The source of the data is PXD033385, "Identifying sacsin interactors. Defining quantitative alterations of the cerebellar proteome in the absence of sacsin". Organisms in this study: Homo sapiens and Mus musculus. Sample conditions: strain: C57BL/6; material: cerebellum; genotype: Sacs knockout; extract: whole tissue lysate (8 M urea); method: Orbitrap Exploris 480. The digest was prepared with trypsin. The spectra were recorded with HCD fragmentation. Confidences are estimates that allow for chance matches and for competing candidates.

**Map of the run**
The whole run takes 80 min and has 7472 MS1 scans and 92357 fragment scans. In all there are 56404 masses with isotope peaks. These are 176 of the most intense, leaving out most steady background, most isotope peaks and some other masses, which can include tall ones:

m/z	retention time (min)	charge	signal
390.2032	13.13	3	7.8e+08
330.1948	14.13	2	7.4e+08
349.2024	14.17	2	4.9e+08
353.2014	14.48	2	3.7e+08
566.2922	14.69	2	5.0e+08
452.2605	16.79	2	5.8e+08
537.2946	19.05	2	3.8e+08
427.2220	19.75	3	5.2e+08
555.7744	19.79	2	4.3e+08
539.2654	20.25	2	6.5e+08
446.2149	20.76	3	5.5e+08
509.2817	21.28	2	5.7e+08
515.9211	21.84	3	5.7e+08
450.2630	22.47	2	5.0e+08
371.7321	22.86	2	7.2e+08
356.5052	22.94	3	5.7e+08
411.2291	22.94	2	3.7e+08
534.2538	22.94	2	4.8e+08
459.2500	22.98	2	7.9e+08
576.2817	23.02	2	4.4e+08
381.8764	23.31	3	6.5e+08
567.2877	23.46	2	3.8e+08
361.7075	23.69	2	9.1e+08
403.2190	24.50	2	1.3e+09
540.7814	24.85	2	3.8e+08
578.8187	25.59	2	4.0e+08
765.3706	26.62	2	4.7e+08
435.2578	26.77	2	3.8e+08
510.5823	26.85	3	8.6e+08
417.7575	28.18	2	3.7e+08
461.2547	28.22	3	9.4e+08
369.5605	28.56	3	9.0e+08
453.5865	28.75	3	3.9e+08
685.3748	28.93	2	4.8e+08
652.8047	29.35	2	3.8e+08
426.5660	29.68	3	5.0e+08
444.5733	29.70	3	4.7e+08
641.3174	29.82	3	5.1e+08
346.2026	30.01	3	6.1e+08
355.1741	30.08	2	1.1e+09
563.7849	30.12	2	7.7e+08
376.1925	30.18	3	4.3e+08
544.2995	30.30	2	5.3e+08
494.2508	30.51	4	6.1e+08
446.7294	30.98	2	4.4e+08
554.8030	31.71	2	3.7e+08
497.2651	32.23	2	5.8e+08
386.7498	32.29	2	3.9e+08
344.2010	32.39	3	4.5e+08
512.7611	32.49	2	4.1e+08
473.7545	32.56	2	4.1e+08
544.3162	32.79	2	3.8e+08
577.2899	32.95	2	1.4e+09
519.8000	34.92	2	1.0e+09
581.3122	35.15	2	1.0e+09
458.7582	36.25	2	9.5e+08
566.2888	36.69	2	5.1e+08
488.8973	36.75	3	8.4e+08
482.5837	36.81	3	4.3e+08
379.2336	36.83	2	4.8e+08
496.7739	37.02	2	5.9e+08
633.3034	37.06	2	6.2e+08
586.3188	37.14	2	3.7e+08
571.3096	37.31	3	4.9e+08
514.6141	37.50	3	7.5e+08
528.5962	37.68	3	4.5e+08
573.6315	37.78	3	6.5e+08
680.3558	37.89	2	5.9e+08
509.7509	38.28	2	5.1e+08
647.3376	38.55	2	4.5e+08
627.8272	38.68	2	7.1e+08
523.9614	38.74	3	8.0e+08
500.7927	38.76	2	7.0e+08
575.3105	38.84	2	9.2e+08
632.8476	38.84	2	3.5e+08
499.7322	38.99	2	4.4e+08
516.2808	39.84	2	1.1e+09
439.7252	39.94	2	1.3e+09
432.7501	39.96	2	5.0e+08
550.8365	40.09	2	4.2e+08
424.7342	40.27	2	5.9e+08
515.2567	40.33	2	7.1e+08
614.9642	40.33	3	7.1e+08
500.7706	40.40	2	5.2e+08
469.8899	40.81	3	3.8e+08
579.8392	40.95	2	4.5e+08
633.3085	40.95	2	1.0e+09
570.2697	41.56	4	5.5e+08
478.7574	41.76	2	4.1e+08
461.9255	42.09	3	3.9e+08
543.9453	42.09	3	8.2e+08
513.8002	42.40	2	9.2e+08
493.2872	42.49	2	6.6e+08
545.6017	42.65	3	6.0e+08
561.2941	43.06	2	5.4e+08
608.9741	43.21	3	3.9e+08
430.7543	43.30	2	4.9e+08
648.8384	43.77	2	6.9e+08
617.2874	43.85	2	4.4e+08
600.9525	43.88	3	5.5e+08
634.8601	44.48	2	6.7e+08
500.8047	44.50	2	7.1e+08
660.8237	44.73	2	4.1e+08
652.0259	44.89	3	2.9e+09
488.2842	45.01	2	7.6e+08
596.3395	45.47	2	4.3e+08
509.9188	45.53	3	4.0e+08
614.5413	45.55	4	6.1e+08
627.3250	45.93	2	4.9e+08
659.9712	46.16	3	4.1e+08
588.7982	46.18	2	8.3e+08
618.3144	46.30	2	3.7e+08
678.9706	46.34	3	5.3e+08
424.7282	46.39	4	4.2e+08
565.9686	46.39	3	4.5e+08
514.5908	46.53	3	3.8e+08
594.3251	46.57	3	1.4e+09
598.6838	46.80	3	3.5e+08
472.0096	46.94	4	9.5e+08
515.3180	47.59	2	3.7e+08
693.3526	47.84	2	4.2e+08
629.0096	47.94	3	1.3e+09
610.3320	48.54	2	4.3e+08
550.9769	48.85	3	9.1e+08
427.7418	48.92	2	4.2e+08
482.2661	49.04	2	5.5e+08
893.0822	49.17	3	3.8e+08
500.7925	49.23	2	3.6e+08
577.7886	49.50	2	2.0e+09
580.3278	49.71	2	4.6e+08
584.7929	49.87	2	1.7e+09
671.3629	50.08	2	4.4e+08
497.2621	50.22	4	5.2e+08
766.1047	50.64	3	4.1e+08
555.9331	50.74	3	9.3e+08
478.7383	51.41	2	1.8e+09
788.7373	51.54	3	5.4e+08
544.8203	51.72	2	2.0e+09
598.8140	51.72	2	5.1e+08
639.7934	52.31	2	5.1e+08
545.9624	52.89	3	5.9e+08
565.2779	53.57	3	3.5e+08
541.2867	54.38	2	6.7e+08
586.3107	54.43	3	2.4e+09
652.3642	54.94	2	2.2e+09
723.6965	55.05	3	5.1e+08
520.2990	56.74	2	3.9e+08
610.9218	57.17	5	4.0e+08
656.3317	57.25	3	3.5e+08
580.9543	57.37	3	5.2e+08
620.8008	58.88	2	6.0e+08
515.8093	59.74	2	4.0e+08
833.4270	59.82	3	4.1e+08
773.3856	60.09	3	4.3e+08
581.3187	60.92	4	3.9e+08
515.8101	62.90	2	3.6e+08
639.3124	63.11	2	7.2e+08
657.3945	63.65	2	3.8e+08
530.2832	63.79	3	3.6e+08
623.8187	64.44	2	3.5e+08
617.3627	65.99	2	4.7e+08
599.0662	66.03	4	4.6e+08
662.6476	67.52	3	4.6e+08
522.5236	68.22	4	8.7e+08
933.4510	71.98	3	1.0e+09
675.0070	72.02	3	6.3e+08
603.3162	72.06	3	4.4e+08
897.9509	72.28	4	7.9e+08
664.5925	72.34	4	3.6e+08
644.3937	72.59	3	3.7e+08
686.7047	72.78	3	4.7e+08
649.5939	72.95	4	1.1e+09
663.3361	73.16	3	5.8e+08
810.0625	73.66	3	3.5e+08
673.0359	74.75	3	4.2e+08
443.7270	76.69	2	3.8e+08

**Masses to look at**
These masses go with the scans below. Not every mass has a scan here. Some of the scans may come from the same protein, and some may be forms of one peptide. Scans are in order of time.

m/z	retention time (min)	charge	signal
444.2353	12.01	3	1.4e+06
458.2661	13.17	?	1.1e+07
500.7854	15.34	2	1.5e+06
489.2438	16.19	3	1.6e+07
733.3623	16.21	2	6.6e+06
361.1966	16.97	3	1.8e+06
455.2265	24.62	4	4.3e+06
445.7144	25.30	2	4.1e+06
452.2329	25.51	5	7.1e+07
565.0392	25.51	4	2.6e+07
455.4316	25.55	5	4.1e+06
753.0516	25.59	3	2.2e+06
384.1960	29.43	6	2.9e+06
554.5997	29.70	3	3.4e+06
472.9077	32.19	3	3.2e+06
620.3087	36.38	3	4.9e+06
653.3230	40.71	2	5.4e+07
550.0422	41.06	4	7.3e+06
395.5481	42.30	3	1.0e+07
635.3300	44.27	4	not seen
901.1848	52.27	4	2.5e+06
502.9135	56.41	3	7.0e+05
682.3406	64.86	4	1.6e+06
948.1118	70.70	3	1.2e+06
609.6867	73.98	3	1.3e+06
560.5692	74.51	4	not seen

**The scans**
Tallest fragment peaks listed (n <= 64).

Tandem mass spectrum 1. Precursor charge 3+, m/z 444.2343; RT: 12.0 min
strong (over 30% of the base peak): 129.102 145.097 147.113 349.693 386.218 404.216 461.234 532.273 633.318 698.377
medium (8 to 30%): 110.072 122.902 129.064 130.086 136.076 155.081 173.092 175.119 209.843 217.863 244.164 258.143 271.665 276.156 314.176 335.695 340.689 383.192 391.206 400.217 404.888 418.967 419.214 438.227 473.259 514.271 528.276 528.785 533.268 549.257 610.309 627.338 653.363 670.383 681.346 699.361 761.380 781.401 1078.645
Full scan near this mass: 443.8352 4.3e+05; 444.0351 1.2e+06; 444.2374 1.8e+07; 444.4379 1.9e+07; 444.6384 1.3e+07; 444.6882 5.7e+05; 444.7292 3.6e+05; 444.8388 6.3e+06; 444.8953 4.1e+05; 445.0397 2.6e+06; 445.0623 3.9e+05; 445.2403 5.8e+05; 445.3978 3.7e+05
Best candidate: KRMGPGATAGGAEK
Match probability: 99%
From: Ras-related protein Rab-1A (Rab1a, P62821)
Peak annotations:
129.064 internal GA
129.102 y1-H2O
130.086 y1-NH3
145.097 internal AT-CO
147.113 y1
155.081 internal GP
173.092 internal AT
258.143 y2-H2O
276.156 y2
314.176 b6²⁺
340.689 b7-H2O²⁺
349.693 b7²⁺
391.206 b8-H2O²⁺
400.217 b8²⁺
404.216 y4
438.227 parent-H2O³⁺
461.234 y5
473.259 b4
514.271 y6-H2O
528.276 b12²⁺
532.273 y6
610.309 b6-NH3
627.338 b6
633.318 y7
670.383 a7
681.346 b7-NH3
698.377 b7
761.380 y9

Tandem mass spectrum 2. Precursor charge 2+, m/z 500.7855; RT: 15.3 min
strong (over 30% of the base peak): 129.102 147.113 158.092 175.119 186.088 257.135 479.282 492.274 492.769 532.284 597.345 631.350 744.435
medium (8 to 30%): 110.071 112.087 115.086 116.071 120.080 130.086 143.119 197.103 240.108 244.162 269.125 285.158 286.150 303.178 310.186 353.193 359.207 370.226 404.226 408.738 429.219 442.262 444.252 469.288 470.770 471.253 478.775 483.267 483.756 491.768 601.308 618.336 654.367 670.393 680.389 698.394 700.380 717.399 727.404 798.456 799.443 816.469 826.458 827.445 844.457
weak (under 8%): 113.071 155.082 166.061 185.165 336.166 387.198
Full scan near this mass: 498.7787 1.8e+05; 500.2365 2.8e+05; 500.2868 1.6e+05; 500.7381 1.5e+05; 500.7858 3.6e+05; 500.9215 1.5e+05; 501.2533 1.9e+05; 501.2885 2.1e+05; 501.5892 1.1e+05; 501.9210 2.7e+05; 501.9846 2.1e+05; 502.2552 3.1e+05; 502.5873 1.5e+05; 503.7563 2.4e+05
Best candidate: [+43.0058]-GRLVQTQR
Match probability: 90%
From: V-type proton ATPase subunit E 1 (Atp6v1e1, P50518) (or a close relative)
Peak annotations:
112.087 imm R-NH3
158.092 y1-NH3
175.119 y1
240.108 b2-NH3
257.135 b2
286.150 y2-NH3
303.178 y2
353.193 b3-NH3
387.198 y3-NH3
404.226 y3
442.262 y7-NH3²⁺
469.288 b4
492.274 parent-NH3²⁺
532.284 y4
597.345 b5
631.350 y5
680.389 b6-H2O
698.394 b6
727.404 y6-NH3
744.435 y6
798.456 a7
826.458 b7

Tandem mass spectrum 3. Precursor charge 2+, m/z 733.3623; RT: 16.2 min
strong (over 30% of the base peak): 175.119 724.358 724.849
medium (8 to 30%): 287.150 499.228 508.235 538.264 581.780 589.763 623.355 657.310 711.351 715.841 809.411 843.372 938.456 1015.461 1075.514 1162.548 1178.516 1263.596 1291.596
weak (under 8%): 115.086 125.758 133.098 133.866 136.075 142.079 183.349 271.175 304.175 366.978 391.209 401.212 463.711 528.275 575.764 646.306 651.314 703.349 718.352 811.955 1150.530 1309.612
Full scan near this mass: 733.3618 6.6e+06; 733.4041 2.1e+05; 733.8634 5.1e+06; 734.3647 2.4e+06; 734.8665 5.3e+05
Best candidate: FRSHEGETAYIR
Match probability: 99%
From: Serine/arginine-rich splicing factor 1 (Srsf1, Q6PDM2)
Peak annotations:
136.075 imm Y
175.119 y1
271.175 y2-NH3
287.150 b2-NH3
304.175 b2
391.209 b3
463.711 b8-H2O²⁺
499.228 b9-H2O²⁺
508.235 b9²⁺
528.275 b4
538.264 y9²⁺
581.780 y10²⁺
589.763 b10²⁺
623.355 y5
646.306 b11²⁺
651.314 y11-NH3²⁺
657.310 b5
724.358 parent-H2O²⁺
724.849 parent-NH3²⁺
809.411 y7
843.372 b7
938.456 y8
1015.461 b9
1075.514 y9
1150.530 a10
1162.548 y10
1178.516 b10
1291.596 b11

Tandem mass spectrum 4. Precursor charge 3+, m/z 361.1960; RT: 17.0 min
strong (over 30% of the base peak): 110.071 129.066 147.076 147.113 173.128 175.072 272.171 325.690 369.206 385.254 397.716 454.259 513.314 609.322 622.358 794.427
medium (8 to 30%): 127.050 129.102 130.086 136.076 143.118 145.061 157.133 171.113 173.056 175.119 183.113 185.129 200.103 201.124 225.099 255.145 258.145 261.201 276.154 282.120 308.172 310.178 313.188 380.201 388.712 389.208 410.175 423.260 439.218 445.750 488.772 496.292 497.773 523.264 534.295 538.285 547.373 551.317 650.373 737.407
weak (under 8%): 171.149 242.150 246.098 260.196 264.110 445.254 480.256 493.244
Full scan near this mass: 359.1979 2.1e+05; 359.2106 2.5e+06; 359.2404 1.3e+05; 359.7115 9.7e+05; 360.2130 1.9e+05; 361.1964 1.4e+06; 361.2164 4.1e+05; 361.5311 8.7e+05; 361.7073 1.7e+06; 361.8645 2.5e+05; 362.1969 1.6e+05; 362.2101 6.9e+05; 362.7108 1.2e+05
Best candidate: SSLGSHQLPR
Match probability: 99%
From: BAG family molecular chaperone regulator 3 (Bag3, Q9JLV1)
Peak annotations:
110.071 imm H
127.050 internal GS-H2O
143.118 internal LG-CO
145.061 internal GS
147.076 a2
171.113 internal LG
173.128 internal SL-CO
175.072 b2
175.119 y1
183.113 internal SL-H2O
201.124 internal SL
225.099 internal SH
242.150 internal QL
255.145 y2-NH3
258.145 internal SLG
264.110 internal GSH-H2O
272.171 y2
282.120 internal GSH
325.690 y5²⁺
369.206 y6²⁺
385.254 y3
388.712 y7-H2O²⁺
389.208 y7-NH3²⁺
397.716 y7²⁺
410.175 internal GSHQ
445.254 y8-H2O²⁺
445.750 y8-NH3²⁺
454.259 y8²⁺
488.772 y9-H2O²⁺
496.292 y4-NH3
497.773 y9²⁺
513.314 y4
650.373 y5
737.407 y6
794.427 y7

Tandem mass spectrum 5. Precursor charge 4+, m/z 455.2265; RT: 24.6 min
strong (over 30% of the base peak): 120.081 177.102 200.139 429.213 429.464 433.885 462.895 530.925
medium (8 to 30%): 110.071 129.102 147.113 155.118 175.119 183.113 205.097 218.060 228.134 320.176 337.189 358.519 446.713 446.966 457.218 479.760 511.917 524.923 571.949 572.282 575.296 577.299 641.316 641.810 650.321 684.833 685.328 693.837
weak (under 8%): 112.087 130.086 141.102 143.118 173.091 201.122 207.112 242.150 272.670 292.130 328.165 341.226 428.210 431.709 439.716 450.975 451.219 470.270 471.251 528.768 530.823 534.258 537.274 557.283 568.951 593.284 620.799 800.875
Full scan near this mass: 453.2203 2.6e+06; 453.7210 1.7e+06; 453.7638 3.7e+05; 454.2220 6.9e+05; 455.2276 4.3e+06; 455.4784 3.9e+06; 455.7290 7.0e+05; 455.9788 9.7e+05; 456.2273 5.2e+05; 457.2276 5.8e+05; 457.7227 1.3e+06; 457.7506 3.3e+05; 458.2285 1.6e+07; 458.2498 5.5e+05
Best candidate: NLGFSPEDREENVRR
Match probability: 99%
From: Bifunctional 3'-phosphoadenosine 5'-phosphosulfate synthase 1 (Papss1, Q60967)
Peak annotations:
112.087 imm R-NH3
120.081 imm F
175.119 y1
177.102 internal GF-CO
200.139 a2
205.097 internal GF
228.134 b2
272.670 y4²⁺
292.130 internal GFS
320.176 y7³⁺
337.189 y5²⁺
358.519 y8³⁺
433.885 y10³⁺
450.975 parent-NH3⁴⁺
462.895 y11³⁺
471.251 y7-NH3²⁺
479.760 y7²⁺
511.917 y12³⁺
528.768 y8-NH3²⁺
530.925 y13³⁺
537.274 y8²⁺
593.284 y9-NH3²⁺
641.316 y10-H2O²⁺
641.810 y10-NH3²⁺
650.321 y10²⁺
684.833 y11-H2O²⁺
685.328 y11-NH3²⁺
693.837 y11²⁺

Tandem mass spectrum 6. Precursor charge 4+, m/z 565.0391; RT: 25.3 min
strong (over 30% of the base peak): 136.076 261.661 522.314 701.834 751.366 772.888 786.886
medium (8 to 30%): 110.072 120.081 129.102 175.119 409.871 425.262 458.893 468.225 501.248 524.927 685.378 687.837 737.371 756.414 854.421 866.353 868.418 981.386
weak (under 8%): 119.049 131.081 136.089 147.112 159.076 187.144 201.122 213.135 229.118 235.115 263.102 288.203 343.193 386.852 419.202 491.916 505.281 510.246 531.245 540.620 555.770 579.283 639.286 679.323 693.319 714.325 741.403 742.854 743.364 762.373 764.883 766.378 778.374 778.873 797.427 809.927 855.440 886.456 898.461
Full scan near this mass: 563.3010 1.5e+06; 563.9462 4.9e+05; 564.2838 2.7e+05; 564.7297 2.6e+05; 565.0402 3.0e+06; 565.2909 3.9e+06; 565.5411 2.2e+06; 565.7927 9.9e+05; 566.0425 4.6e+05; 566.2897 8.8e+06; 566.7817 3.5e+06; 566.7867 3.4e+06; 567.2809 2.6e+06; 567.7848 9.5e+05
Best candidate: SRHEEHERPPFVAYPHLR
Match probability: 99%
From: Cytochrome c oxidase subunit 6A1, mitochondrial (Cox6a1, P43024)
Peak annotations:
110.072 imm H
120.081 imm F
136.076 imm Y
175.119 y1
213.135 y3²⁺
261.661 y4²⁺
288.203 y2
343.193 y5²⁺
386.852 b9³⁺
419.202 b10³⁺
425.262 y3
468.225 b11³⁺
501.248 b12³⁺
510.246 b4
522.314 y4
524.927 b13³⁺
531.245 b8²⁺
579.283 b14³⁺
639.286 b5
685.378 y5
693.319 b11-NH3²⁺
701.834 b11²⁺
741.403 y12²⁺
742.854 b12-NH3²⁺
751.366 b12²⁺
756.414 y6
778.374 b13-NH3²⁺
778.873 b13-NH3²⁺ 13C
786.886 b13²⁺
809.927 y13²⁺
868.418 b14²⁺

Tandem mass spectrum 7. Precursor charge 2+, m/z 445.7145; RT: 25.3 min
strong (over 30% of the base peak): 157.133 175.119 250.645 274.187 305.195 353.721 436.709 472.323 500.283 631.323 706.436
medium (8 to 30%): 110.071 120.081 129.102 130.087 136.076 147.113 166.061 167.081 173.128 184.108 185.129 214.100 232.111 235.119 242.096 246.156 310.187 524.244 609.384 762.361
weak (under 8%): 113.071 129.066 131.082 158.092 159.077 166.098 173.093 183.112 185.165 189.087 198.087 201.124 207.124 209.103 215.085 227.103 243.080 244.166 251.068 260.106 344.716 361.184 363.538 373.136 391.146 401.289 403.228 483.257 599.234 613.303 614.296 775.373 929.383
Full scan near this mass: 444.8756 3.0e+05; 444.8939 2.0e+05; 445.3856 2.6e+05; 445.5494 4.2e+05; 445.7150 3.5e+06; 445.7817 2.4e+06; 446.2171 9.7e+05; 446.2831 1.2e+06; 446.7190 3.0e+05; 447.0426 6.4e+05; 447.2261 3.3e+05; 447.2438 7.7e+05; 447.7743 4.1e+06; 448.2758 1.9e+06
Best candidate: QMMPEVR
Match probability: 99%
From: V-type proton ATPase subunit E 1 (Atp6v1e1, P50518)
Peak annotations:
158.092 y1-NH3
175.119 y1
232.111 a2
242.096 b2-H2O
243.080 b2-NH3
250.645 y4²⁺
260.106 b2
274.187 y2
373.136 b3-H2O
391.146 b3
403.228 y3
436.709 parent-H2O²⁺
483.257 y4-NH3
500.283 y4
599.234 b5-H2O
614.296 y5-NH3
631.323 y5
762.361 y6

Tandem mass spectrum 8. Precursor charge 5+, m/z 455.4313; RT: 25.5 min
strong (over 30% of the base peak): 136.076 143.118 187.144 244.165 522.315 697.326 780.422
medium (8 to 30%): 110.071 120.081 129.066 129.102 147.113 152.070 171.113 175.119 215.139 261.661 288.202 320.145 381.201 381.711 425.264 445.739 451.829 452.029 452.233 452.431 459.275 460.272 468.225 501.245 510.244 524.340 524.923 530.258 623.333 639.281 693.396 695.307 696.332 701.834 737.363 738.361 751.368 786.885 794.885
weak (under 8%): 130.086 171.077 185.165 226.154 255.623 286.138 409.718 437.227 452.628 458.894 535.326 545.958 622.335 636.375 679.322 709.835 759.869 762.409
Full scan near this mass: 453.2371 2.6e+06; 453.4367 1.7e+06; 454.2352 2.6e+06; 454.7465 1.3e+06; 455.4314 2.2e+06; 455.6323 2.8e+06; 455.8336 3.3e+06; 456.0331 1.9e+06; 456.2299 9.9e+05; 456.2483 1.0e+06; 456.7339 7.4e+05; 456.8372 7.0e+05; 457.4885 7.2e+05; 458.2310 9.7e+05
Best candidate: not identified

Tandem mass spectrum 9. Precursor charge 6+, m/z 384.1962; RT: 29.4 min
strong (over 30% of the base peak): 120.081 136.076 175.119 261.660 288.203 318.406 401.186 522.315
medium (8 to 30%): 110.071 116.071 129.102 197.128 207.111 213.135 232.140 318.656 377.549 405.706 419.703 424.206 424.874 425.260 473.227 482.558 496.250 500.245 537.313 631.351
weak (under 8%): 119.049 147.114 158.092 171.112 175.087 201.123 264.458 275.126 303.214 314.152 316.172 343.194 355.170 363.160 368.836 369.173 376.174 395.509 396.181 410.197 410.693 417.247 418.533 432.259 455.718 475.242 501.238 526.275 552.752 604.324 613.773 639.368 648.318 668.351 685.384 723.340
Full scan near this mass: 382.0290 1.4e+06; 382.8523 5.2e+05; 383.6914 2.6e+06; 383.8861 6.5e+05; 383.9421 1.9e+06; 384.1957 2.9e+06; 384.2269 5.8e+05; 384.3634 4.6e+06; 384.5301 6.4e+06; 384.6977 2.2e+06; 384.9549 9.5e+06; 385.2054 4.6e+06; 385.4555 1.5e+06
Against scan 6, this peptide measures about 43.01 Da heavier. The peaks in common include scan 6's y1, y2, y3, y3²⁺, y4, y4²⁺, y5 and y5²⁺. Moved by the same mass, divided by the ion's charge: scan 6's b8²⁺ to 552.752, b9³⁺ to 401.186, b11²⁺ to 723.340, b11³⁺ to 482.558.
Best candidate: [+43.0058]-SRHEEHERPPFVAYPHLR
Match probability: 75%
From: Cytochrome c oxidase subunit 6A1, mitochondrial (Cox6a1, P43024), if the peptide is right
Peak annotations:
110.071 imm H
120.081 imm F
136.076 imm Y
158.092 y1-NH3
171.112 internal VA
175.119 y1
213.135 y3²⁺
261.660 y4²⁺
288.203 y2
343.194 y5²⁺
368.836 b8³⁺
369.173 b8³⁺ 13C
401.186 b9³⁺
424.206 b3
425.260 y3
482.558 b11³⁺
522.315 y4
552.752 b8²⁺
668.351 y5-NH3
685.384 y5
723.340 b11²⁺

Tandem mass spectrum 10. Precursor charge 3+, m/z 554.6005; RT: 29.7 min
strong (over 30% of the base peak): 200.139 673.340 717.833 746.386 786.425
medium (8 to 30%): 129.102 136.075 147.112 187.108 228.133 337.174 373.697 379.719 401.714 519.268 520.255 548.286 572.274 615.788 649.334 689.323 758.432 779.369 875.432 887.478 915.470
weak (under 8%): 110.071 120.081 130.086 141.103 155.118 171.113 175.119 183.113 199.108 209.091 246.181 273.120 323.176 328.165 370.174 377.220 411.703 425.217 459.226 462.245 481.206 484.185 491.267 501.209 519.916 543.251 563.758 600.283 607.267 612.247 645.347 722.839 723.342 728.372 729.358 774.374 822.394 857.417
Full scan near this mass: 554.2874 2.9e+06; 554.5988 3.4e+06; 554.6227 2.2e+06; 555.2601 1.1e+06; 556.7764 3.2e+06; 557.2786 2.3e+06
Against scan 5, the neutral mass is about 156.10 Da lighter. Shared peaks include scan 5's b2 and y1. Shifted by that mass, divided by the ion's charge: scan 5's y7²⁺ to 401.714 (y6²⁺ here), y8²⁺ to 459.226 (y7²⁺ here), y10²⁺ to 572.274 (y9²⁺ here), y11²⁺ to 615.788 (y10²⁺ here).
Best candidate: NLGFSPEDREENVR
Match probability: 99%
From: Bifunctional 3'-phosphoadenosine 5'-phosphosulfate synthase 1 (Papss1, Q60967)
Peak annotations:
120.081 imm F
175.119 y1
200.139 a2
228.133 b2
401.714 y6²⁺
459.226 y7²⁺
563.758 y9-NH3²⁺
572.274 y9²⁺
607.267 y10-NH3²⁺
615.788 y10²⁺
689.323 y11²⁺
717.833 y12²⁺
774.374 y13²⁺

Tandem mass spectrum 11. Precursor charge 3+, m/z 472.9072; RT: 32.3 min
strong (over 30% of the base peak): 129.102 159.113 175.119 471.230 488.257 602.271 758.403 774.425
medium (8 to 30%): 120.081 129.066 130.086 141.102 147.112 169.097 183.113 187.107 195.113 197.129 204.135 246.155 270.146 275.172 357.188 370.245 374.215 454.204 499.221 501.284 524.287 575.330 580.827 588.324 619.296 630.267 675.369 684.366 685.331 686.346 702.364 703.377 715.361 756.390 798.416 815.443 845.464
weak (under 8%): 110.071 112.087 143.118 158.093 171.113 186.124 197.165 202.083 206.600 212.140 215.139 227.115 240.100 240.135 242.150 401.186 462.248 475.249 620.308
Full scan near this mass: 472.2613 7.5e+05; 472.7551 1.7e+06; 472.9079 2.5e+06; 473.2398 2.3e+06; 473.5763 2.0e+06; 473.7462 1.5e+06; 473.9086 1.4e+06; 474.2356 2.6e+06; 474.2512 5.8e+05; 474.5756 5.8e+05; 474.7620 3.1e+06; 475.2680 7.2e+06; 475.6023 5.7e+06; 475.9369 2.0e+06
Best candidate: KIQMSNLMN[-17.0265]QAR
Match probability: 70%
From: V-type proton ATPase subunit E 1 (Atp6v1e1, P50518), if the peptide is right
Peak annotations:
112.087 imm R-NH3
158.093 y1-NH3
175.119 y1
246.155 y2
357.188 y3-NH3
370.245 b3
374.215 y3
454.204 y4-NH3
471.230 y4
501.284 b4
602.271 y5
685.331 b6-NH3
702.364 b6
715.361 y6
798.416 b7-NH3
815.443 b7

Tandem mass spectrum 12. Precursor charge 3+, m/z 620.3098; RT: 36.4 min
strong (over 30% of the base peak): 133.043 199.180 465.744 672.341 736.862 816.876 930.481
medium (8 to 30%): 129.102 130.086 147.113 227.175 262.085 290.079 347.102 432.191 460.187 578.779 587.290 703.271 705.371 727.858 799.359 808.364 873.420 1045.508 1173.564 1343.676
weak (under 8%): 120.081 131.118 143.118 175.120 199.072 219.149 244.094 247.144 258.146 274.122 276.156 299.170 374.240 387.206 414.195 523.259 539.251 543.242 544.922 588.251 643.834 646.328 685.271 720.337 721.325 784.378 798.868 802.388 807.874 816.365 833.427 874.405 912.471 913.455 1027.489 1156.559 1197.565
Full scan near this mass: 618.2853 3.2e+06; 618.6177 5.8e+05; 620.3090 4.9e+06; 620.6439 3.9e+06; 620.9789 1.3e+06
Best candidate: LLC[+57.0215]EGLQDPQC[+57.0215]RLEK
Match probability: 99%
From: Ribonuclease inhibitor (Rnh1, Q91VI7)
Peak annotations:
129.102 y1-H2O
130.086 y1-NH3
133.043 imm C(cam)
147.113 y1
199.180 a2
227.175 b2
244.094 internal QD
258.146 y2-H2O
262.085 internal C[+57.0215]E-CO
274.122 internal LC[+57.0215]
276.156 y2
290.079 internal C[+57.0215]E
299.170 internal GLQ
347.102 internal C[+57.0215]EG
387.206 b3
414.195 internal GLQD
460.187 internal LC[+57.0215]EG
465.744 y7²⁺
523.259 y8²⁺
544.922 y13³⁺
578.779 y9-NH3²⁺
587.290 y9²⁺
643.834 y10²⁺
672.341 y11²⁺
705.371 y5
727.858 y12-H2O²⁺
736.862 y12²⁺
784.378 internal PQC[+57.0215]RLE
807.874 y13-H2O²⁺
808.364 y13-NH3²⁺
816.876 y13²⁺
833.427 y6
873.420 y14²⁺
912.471 y7-H2O
913.455 y7-NH3
930.481 y7
1045.508 y8
1173.564 y9
1343.676 y11

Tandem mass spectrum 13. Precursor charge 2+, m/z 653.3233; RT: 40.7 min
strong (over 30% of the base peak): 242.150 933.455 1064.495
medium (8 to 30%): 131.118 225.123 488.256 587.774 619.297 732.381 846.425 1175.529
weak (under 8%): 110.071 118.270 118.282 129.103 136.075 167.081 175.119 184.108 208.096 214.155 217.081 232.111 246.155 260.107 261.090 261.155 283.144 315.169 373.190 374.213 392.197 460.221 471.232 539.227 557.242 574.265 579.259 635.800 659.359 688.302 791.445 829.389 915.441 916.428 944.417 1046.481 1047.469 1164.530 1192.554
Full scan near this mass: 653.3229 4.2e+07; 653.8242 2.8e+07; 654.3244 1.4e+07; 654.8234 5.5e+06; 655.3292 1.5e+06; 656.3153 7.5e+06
Best candidate: IQMSNLMNQAR
Match probability: 99%
From: V-type proton ATPase subunit E 1 (Atp6v1e1, P50518)
Peak annotations:
175.119 y1
214.155 a2
225.123 b2-NH3
232.111 internal QM-CO
242.150 b2
246.155 y2
260.107 internal QM
373.190 b3
374.213 y3
460.221 b4
471.232 y4-NH3
488.256 y4
557.242 b5-NH3
574.265 b5
587.774 y10-H2O²⁺
619.297 y5
732.381 y6
846.425 y7
915.441 y8-H2O
916.428 y8-NH3
933.455 y8
1046.481 y9-H2O
1047.469 y9-NH3
1064.495 y9
1175.529 y10-NH3
1192.554 y10

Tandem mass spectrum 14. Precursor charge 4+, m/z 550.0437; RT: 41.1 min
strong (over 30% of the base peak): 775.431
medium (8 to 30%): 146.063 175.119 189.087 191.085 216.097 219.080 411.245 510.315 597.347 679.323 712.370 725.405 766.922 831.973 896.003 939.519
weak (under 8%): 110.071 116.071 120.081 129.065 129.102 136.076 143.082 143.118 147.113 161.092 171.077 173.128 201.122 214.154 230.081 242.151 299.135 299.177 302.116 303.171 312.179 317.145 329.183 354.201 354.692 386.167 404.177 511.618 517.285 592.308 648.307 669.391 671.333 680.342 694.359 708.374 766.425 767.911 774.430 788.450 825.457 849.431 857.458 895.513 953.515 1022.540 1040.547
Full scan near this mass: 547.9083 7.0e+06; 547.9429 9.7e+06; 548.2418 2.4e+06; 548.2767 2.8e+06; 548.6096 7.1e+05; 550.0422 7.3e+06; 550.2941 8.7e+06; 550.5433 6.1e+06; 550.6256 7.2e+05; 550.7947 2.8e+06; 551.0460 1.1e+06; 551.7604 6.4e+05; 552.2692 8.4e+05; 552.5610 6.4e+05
Best candidate: MSTSQIPGRVASSGLQSVVHR
Match probability: 99%
From: Casein kinase I isoform delta (Csnk1d, Q9DC28)
Peak annotations:
110.071 imm H
161.092 internal ST-CO
171.077 internal ST-H2O
175.119 y1
189.087 internal ST
191.085 a2
214.154 internal QI-CO
216.097 internal SQ
219.080 b2
242.151 internal QI
299.135 internal TSQ-H2O
299.177 y5²⁺
302.116 b3-H2O
312.179 y2
317.145 internal TSQ
329.183 internal SQI
354.201 y6-H2O²⁺
354.692 y6-NH3²⁺
404.177 internal STSQ
411.245 y3
510.315 y4
517.285 y15³⁺
597.347 y5
648.307 b6
671.333 b14-H2O²⁺
680.342 b14²⁺
708.374 y6-NH3
725.405 y6
766.425 y15-H2O²⁺
766.922 y15-NH3²⁺
775.431 y15²⁺
831.973 y16²⁺
895.513 y8
896.003 y17²⁺
939.519 y18²⁺
Probable second peptide in the scan: KADIGIAMGISGSDVSK (3+), giving y1 147.113, b7 669.391, y7 679.323, y9 849.431, b9 857.458

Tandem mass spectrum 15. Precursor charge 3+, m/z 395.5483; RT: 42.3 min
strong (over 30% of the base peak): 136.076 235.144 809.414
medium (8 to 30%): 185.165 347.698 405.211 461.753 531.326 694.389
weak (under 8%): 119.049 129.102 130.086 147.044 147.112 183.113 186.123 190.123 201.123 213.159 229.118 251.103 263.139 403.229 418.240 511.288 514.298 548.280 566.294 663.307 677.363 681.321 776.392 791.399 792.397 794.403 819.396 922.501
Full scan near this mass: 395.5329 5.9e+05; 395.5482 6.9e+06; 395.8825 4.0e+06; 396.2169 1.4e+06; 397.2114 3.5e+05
Best candidate: YVLDYLRDK
Match probability: 99%
From: BTB/POZ domain-containing protein KCTD8 (Kctd8, Q50H33)
Peak annotations:
129.102 y1-H2O
130.086 y1-NH3
136.076 imm Y
147.112 y1
185.165 internal VL-CO
201.123 internal LD-CO
213.159 internal VL
229.118 internal LD
235.144 a2
263.139 b2
347.698 y5²⁺
405.211 y6²⁺
418.240 y3
461.753 y7²⁺
511.288 y8²⁺
514.298 y4-NH3
531.326 y4
548.280 internal DYLR
677.363 y5-NH3
694.389 y5
791.399 y6-H2O
809.414 y6
922.501 y7

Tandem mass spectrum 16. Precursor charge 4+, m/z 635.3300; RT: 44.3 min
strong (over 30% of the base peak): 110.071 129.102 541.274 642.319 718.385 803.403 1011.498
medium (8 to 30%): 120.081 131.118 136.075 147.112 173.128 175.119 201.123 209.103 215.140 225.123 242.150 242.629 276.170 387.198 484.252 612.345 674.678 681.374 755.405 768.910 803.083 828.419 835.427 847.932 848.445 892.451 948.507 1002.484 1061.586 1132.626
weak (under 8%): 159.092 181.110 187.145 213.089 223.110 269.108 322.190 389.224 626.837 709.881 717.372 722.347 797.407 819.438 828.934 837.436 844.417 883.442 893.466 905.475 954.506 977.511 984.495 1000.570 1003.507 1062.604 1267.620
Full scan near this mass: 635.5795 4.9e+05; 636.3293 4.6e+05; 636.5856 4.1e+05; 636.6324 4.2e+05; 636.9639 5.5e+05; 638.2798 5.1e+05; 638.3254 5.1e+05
Best candidate: IQFKPDDGTTPDRIAQITGPPDR
Match probability: 99%
From: Far upstream element-binding protein 1 (Fubp1, Q91WJ8)
Peak annotations:
120.081 imm F
175.119 y1
187.145 internal IT-CO
213.089 internal PD
215.140 internal IT
225.123 b2-NH3
242.150 b2
242.629 y4²⁺
276.170 internal FK
387.198 y3
389.224 b3
484.252 y4
541.274 y5
612.345 y11²⁺
642.319 y6
674.678 y19³⁺
709.881 y13-NH3²⁺
717.372 y20³⁺
718.385 y13²⁺
755.405 y7
768.910 y14²⁺
819.438 y15²⁺
828.419 b15²⁺
844.417 b7
847.932 y16²⁺
883.442 b8-H2O
892.451 b16²⁺
954.506 y9
984.495 b9-H2O
1002.484 b9
1011.498 y19²⁺

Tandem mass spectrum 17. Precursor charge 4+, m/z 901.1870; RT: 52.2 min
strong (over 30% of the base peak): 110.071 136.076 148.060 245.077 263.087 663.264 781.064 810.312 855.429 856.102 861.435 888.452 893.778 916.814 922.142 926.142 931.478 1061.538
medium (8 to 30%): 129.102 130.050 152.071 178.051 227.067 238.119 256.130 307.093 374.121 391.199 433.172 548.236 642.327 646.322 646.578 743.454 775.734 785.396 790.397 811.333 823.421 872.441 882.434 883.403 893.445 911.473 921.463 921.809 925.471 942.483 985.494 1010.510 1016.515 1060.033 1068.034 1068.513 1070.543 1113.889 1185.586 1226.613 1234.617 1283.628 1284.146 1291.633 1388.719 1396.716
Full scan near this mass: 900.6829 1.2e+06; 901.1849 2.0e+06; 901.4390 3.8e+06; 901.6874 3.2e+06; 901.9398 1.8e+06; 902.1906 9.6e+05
Best candidate: unassigned

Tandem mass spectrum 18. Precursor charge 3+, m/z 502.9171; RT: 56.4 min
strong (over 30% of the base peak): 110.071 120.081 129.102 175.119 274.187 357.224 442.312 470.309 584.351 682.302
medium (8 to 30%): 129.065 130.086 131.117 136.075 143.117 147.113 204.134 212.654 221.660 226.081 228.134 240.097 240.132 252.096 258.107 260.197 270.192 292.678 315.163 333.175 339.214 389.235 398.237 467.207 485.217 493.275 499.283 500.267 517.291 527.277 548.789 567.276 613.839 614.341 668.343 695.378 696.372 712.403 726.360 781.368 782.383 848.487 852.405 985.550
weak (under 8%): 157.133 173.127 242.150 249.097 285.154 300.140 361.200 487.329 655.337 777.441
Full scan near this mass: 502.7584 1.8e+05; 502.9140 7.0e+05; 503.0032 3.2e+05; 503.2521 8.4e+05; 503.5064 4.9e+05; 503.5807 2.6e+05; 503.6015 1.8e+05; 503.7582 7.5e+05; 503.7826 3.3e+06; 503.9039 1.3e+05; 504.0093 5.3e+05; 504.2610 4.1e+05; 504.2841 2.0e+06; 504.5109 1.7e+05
Best candidate: VQGLEQAVDSFEGK
Match probability: 99%
From: BAG family molecular chaperone regulator 3 (Bag3, Q9JLV1)
Peak annotations:
120.081 imm F
129.102 y1-H2O
130.086 y1-NH3
147.113 y1
204.134 y2
228.134 b2
285.154 b3
315.163 y3-H2O
333.175 y3
398.237 b4
499.283 a5
527.277 b5
567.276 y5
655.337 b6
682.302 y6
781.368 y7
852.405 y8

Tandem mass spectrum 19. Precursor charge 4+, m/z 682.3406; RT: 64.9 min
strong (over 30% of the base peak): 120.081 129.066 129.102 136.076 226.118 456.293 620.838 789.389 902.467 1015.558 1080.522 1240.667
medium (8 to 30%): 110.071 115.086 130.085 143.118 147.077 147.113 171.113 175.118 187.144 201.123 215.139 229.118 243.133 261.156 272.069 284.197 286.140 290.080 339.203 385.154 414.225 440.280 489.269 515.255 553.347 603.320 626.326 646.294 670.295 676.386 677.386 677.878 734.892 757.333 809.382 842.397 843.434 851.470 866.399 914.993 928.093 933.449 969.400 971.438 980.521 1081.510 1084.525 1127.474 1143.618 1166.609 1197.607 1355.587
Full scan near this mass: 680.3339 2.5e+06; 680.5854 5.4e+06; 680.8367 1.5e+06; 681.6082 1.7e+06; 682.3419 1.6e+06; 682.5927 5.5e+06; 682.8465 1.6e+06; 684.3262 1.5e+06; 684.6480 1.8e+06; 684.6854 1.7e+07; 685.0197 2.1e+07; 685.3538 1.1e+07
Best candidate: EC[+57.0215]LERSPDTGLDLPQLLYHVENK
Match probability: 99%
From: Inositol polyphosphate 1-phosphatase (Inpp1, P49442)
Peak annotations:
110.071 imm H
129.102 y1-H2O
130.085 y1-NH3
136.076 imm Y
143.118 internal GL-CO
147.113 y1
171.113 internal GL
201.123 internal LD-CO
215.139 internal LE-CO
226.118 internal PQ
229.118 internal LD
243.133 internal LE
261.156 y2
272.069 b2-H2O
286.140 internal GLD
290.080 b2
339.203 internal LPQ
385.154 b3-H2O
414.225 y10³⁺
489.269 y4
620.838 y10²⁺
626.326 y5
670.295 b5-H2O
677.386 y11²⁺
734.892 y12²⁺
757.333 b6-H2O
789.389 y6
902.467 y7
1015.558 y8
1127.474 b10-H2O
1143.618 y9
1240.667 y10
1355.587 b12-H2O

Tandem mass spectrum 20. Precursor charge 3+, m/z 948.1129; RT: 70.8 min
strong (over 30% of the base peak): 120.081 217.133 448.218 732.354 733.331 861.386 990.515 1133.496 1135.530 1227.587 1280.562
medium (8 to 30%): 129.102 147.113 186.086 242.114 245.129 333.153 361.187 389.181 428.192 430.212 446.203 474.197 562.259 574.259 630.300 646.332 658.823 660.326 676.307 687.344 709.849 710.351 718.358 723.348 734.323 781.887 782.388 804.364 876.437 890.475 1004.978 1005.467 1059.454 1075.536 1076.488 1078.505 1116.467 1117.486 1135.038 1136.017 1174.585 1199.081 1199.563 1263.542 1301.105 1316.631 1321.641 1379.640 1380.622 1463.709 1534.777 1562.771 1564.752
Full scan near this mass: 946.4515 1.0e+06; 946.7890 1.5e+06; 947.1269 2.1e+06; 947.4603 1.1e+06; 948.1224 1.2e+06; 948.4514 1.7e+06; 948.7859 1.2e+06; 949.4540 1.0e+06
Best candidate: no peptide assigned

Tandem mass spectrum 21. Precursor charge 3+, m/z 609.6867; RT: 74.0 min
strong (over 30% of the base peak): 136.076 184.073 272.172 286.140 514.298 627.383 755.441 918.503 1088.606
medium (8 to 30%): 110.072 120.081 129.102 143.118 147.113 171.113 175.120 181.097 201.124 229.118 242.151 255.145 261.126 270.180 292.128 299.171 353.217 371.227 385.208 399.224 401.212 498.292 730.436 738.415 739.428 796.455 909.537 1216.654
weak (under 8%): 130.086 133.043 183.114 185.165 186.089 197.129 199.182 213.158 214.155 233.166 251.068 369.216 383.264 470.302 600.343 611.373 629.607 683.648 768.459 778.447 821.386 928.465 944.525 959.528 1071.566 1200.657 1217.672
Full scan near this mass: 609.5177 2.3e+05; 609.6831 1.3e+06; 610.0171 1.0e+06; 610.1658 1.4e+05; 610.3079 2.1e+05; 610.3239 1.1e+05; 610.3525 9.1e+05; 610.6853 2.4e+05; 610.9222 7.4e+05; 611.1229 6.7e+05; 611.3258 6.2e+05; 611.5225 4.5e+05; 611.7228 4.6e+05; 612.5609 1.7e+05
Best candidate: LDGLVLQGLYQLLEPR
Match probability: 90%
From: V-type proton ATPase subunit E 1 (Atp6v1e1, P50518)
Peak annotations:
136.076 imm Y
143.118 internal GL-CO
171.113 internal GL
175.120 y1
185.165 internal LV-CO
201.124 a2
213.158 internal LV
214.155 internal LQ-CO
229.118 b2
242.151 internal LQ
255.145 y2-NH3
270.180 internal GLV
272.172 y2
286.140 b3
292.128 internal YQ
299.171 internal LQG
369.216 y6-H2O²⁺
371.227 a4
383.264 internal GLVL
385.208 internal DGLV
399.224 b4
401.212 y3
498.292 b5
514.298 y4
611.373 b6
627.383 y5
738.415 y6-NH3
739.428 b7
755.441 y6
768.459 a8
778.447 b8-H2O
796.455 b8
909.537 b9
918.503 y7
1088.606 y9
1200.657 b11
1216.654 y10

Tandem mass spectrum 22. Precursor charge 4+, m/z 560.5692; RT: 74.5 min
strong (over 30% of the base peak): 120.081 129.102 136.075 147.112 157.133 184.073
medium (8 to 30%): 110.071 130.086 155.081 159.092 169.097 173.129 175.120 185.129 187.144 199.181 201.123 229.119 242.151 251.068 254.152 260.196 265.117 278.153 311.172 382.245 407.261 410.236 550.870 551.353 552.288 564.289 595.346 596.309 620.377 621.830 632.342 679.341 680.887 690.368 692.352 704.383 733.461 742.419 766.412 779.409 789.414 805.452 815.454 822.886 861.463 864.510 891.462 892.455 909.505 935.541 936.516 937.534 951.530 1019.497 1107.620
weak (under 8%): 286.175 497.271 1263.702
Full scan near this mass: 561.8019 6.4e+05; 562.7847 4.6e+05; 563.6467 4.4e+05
Best candidate: ALTYFVALPGVGVSMLNVFLK
Match probability: 99%
From: Cytochrome c oxidase subunit 6A1, mitochondrial (Cox6a1, P43024)
Peak annotations:
120.081 imm F
129.102 y1-H2O
130.086 y1-NH3
136.075 imm Y
147.112 y1
157.133 a2
185.129 b2
254.152 internal PGV
260.196 y2
286.175 b3
311.172 internal PGVG
407.261 y3
410.236 internal PGVGV
497.271 internal PGVGVS
595.346 y11-NH3²⁺
596.309 b5
620.377 y5
680.887 y13²⁺
733.461 y6
766.412 b7
864.510 y7
951.530 y8
1107.620 y10
1263.702 y12

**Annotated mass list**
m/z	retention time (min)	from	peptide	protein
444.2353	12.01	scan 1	KRMGPGATAGGAEK	Rab1a
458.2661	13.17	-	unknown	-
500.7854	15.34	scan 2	[+43.0058]-GRLVQTQR	Atp6v1e1 (or a close relative)
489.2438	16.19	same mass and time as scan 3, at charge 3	FRSHEGETAYIR	Srsf1
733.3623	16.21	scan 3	FRSHEGETAYIR	Srsf1
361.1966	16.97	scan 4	SSLGSHQLPR	Bag3
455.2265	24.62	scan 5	NLGFSPEDREENVRR	Papss1
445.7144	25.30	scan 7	QMMPEVR	Atp6v1e1
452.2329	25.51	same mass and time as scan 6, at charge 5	SRHEEHERPPFVAYPHLR	Cox6a1
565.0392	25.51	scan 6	SRHEEHERPPFVAYPHLR	Cox6a1
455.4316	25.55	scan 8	unknown	-
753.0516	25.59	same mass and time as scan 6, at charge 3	SRHEEHERPPFVAYPHLR	Cox6a1
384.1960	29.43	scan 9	[+43.0058]-SRHEEHERPPFVAYPHLR (uncertain)	Cox6a1, if the peptide is right
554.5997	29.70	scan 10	NLGFSPEDREENVR	Papss1
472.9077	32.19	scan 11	KIQMSNLMN[-17.0265]QAR (uncertain)	Atp6v1e1, if the peptide is right
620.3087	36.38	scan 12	LLC[+57.0215]EGLQDPQC[+57.0215]RLEK	Rnh1
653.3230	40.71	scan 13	IQMSNLMNQAR	Atp6v1e1
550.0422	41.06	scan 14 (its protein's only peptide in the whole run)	MSTSQIPGRVASSGLQSVVHR	Csnk1d (rests on one peptide)
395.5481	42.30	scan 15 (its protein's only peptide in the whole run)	YVLDYLRDK	Kctd8 (rests on one peptide)
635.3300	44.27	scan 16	IQFKPDDGTTPDRIAQITGPPDR	Fubp1
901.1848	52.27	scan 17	unknown	-
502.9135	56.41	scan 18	VQGLEQAVDSFEGK	Bag3
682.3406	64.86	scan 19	EC[+57.0215]LERSPDTGLDLPQLLYHVENK	Inpp1
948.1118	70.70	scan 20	unknown	-
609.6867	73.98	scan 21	LDGLVLQGLYQLLEPR	Atp6v1e1
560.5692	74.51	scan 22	ALTYFVALPGVGVSMLNVFLK	Cox6a1

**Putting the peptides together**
- Scans 2, 7, 13 and 21: 4 peptides of V-type proton ATPase subunit E 1 (Atp6v1e1, P50518). These scans cover residues 43-50, 70-80, 116-131 and 206-212 of its 226 residues. 1 of the peptides could also come from a close relative. Scan 11 may belong here too.
- Scans 4 and 18: 2 peptides of BAG family molecular chaperone regulator 3 (Bag3, Q9JLV1). These scans cover residues 200-209 and 437-450 of its 577 residues.
- Scans 5 and 10: 2 peptides of Bifunctional 3'-phosphoadenosine 5'-phosphosulfate synthase 1 (Papss1, Q60967). These scans cover residues 98-112 of its 624 residues.
- Scans 6 and 22: 2 peptides of Cytochrome c oxidase subunit 6A1, mitochondrial (Cox6a1, P43024). These scans cover residues 42-80 of its 111 residues. Scan 9 may belong here too.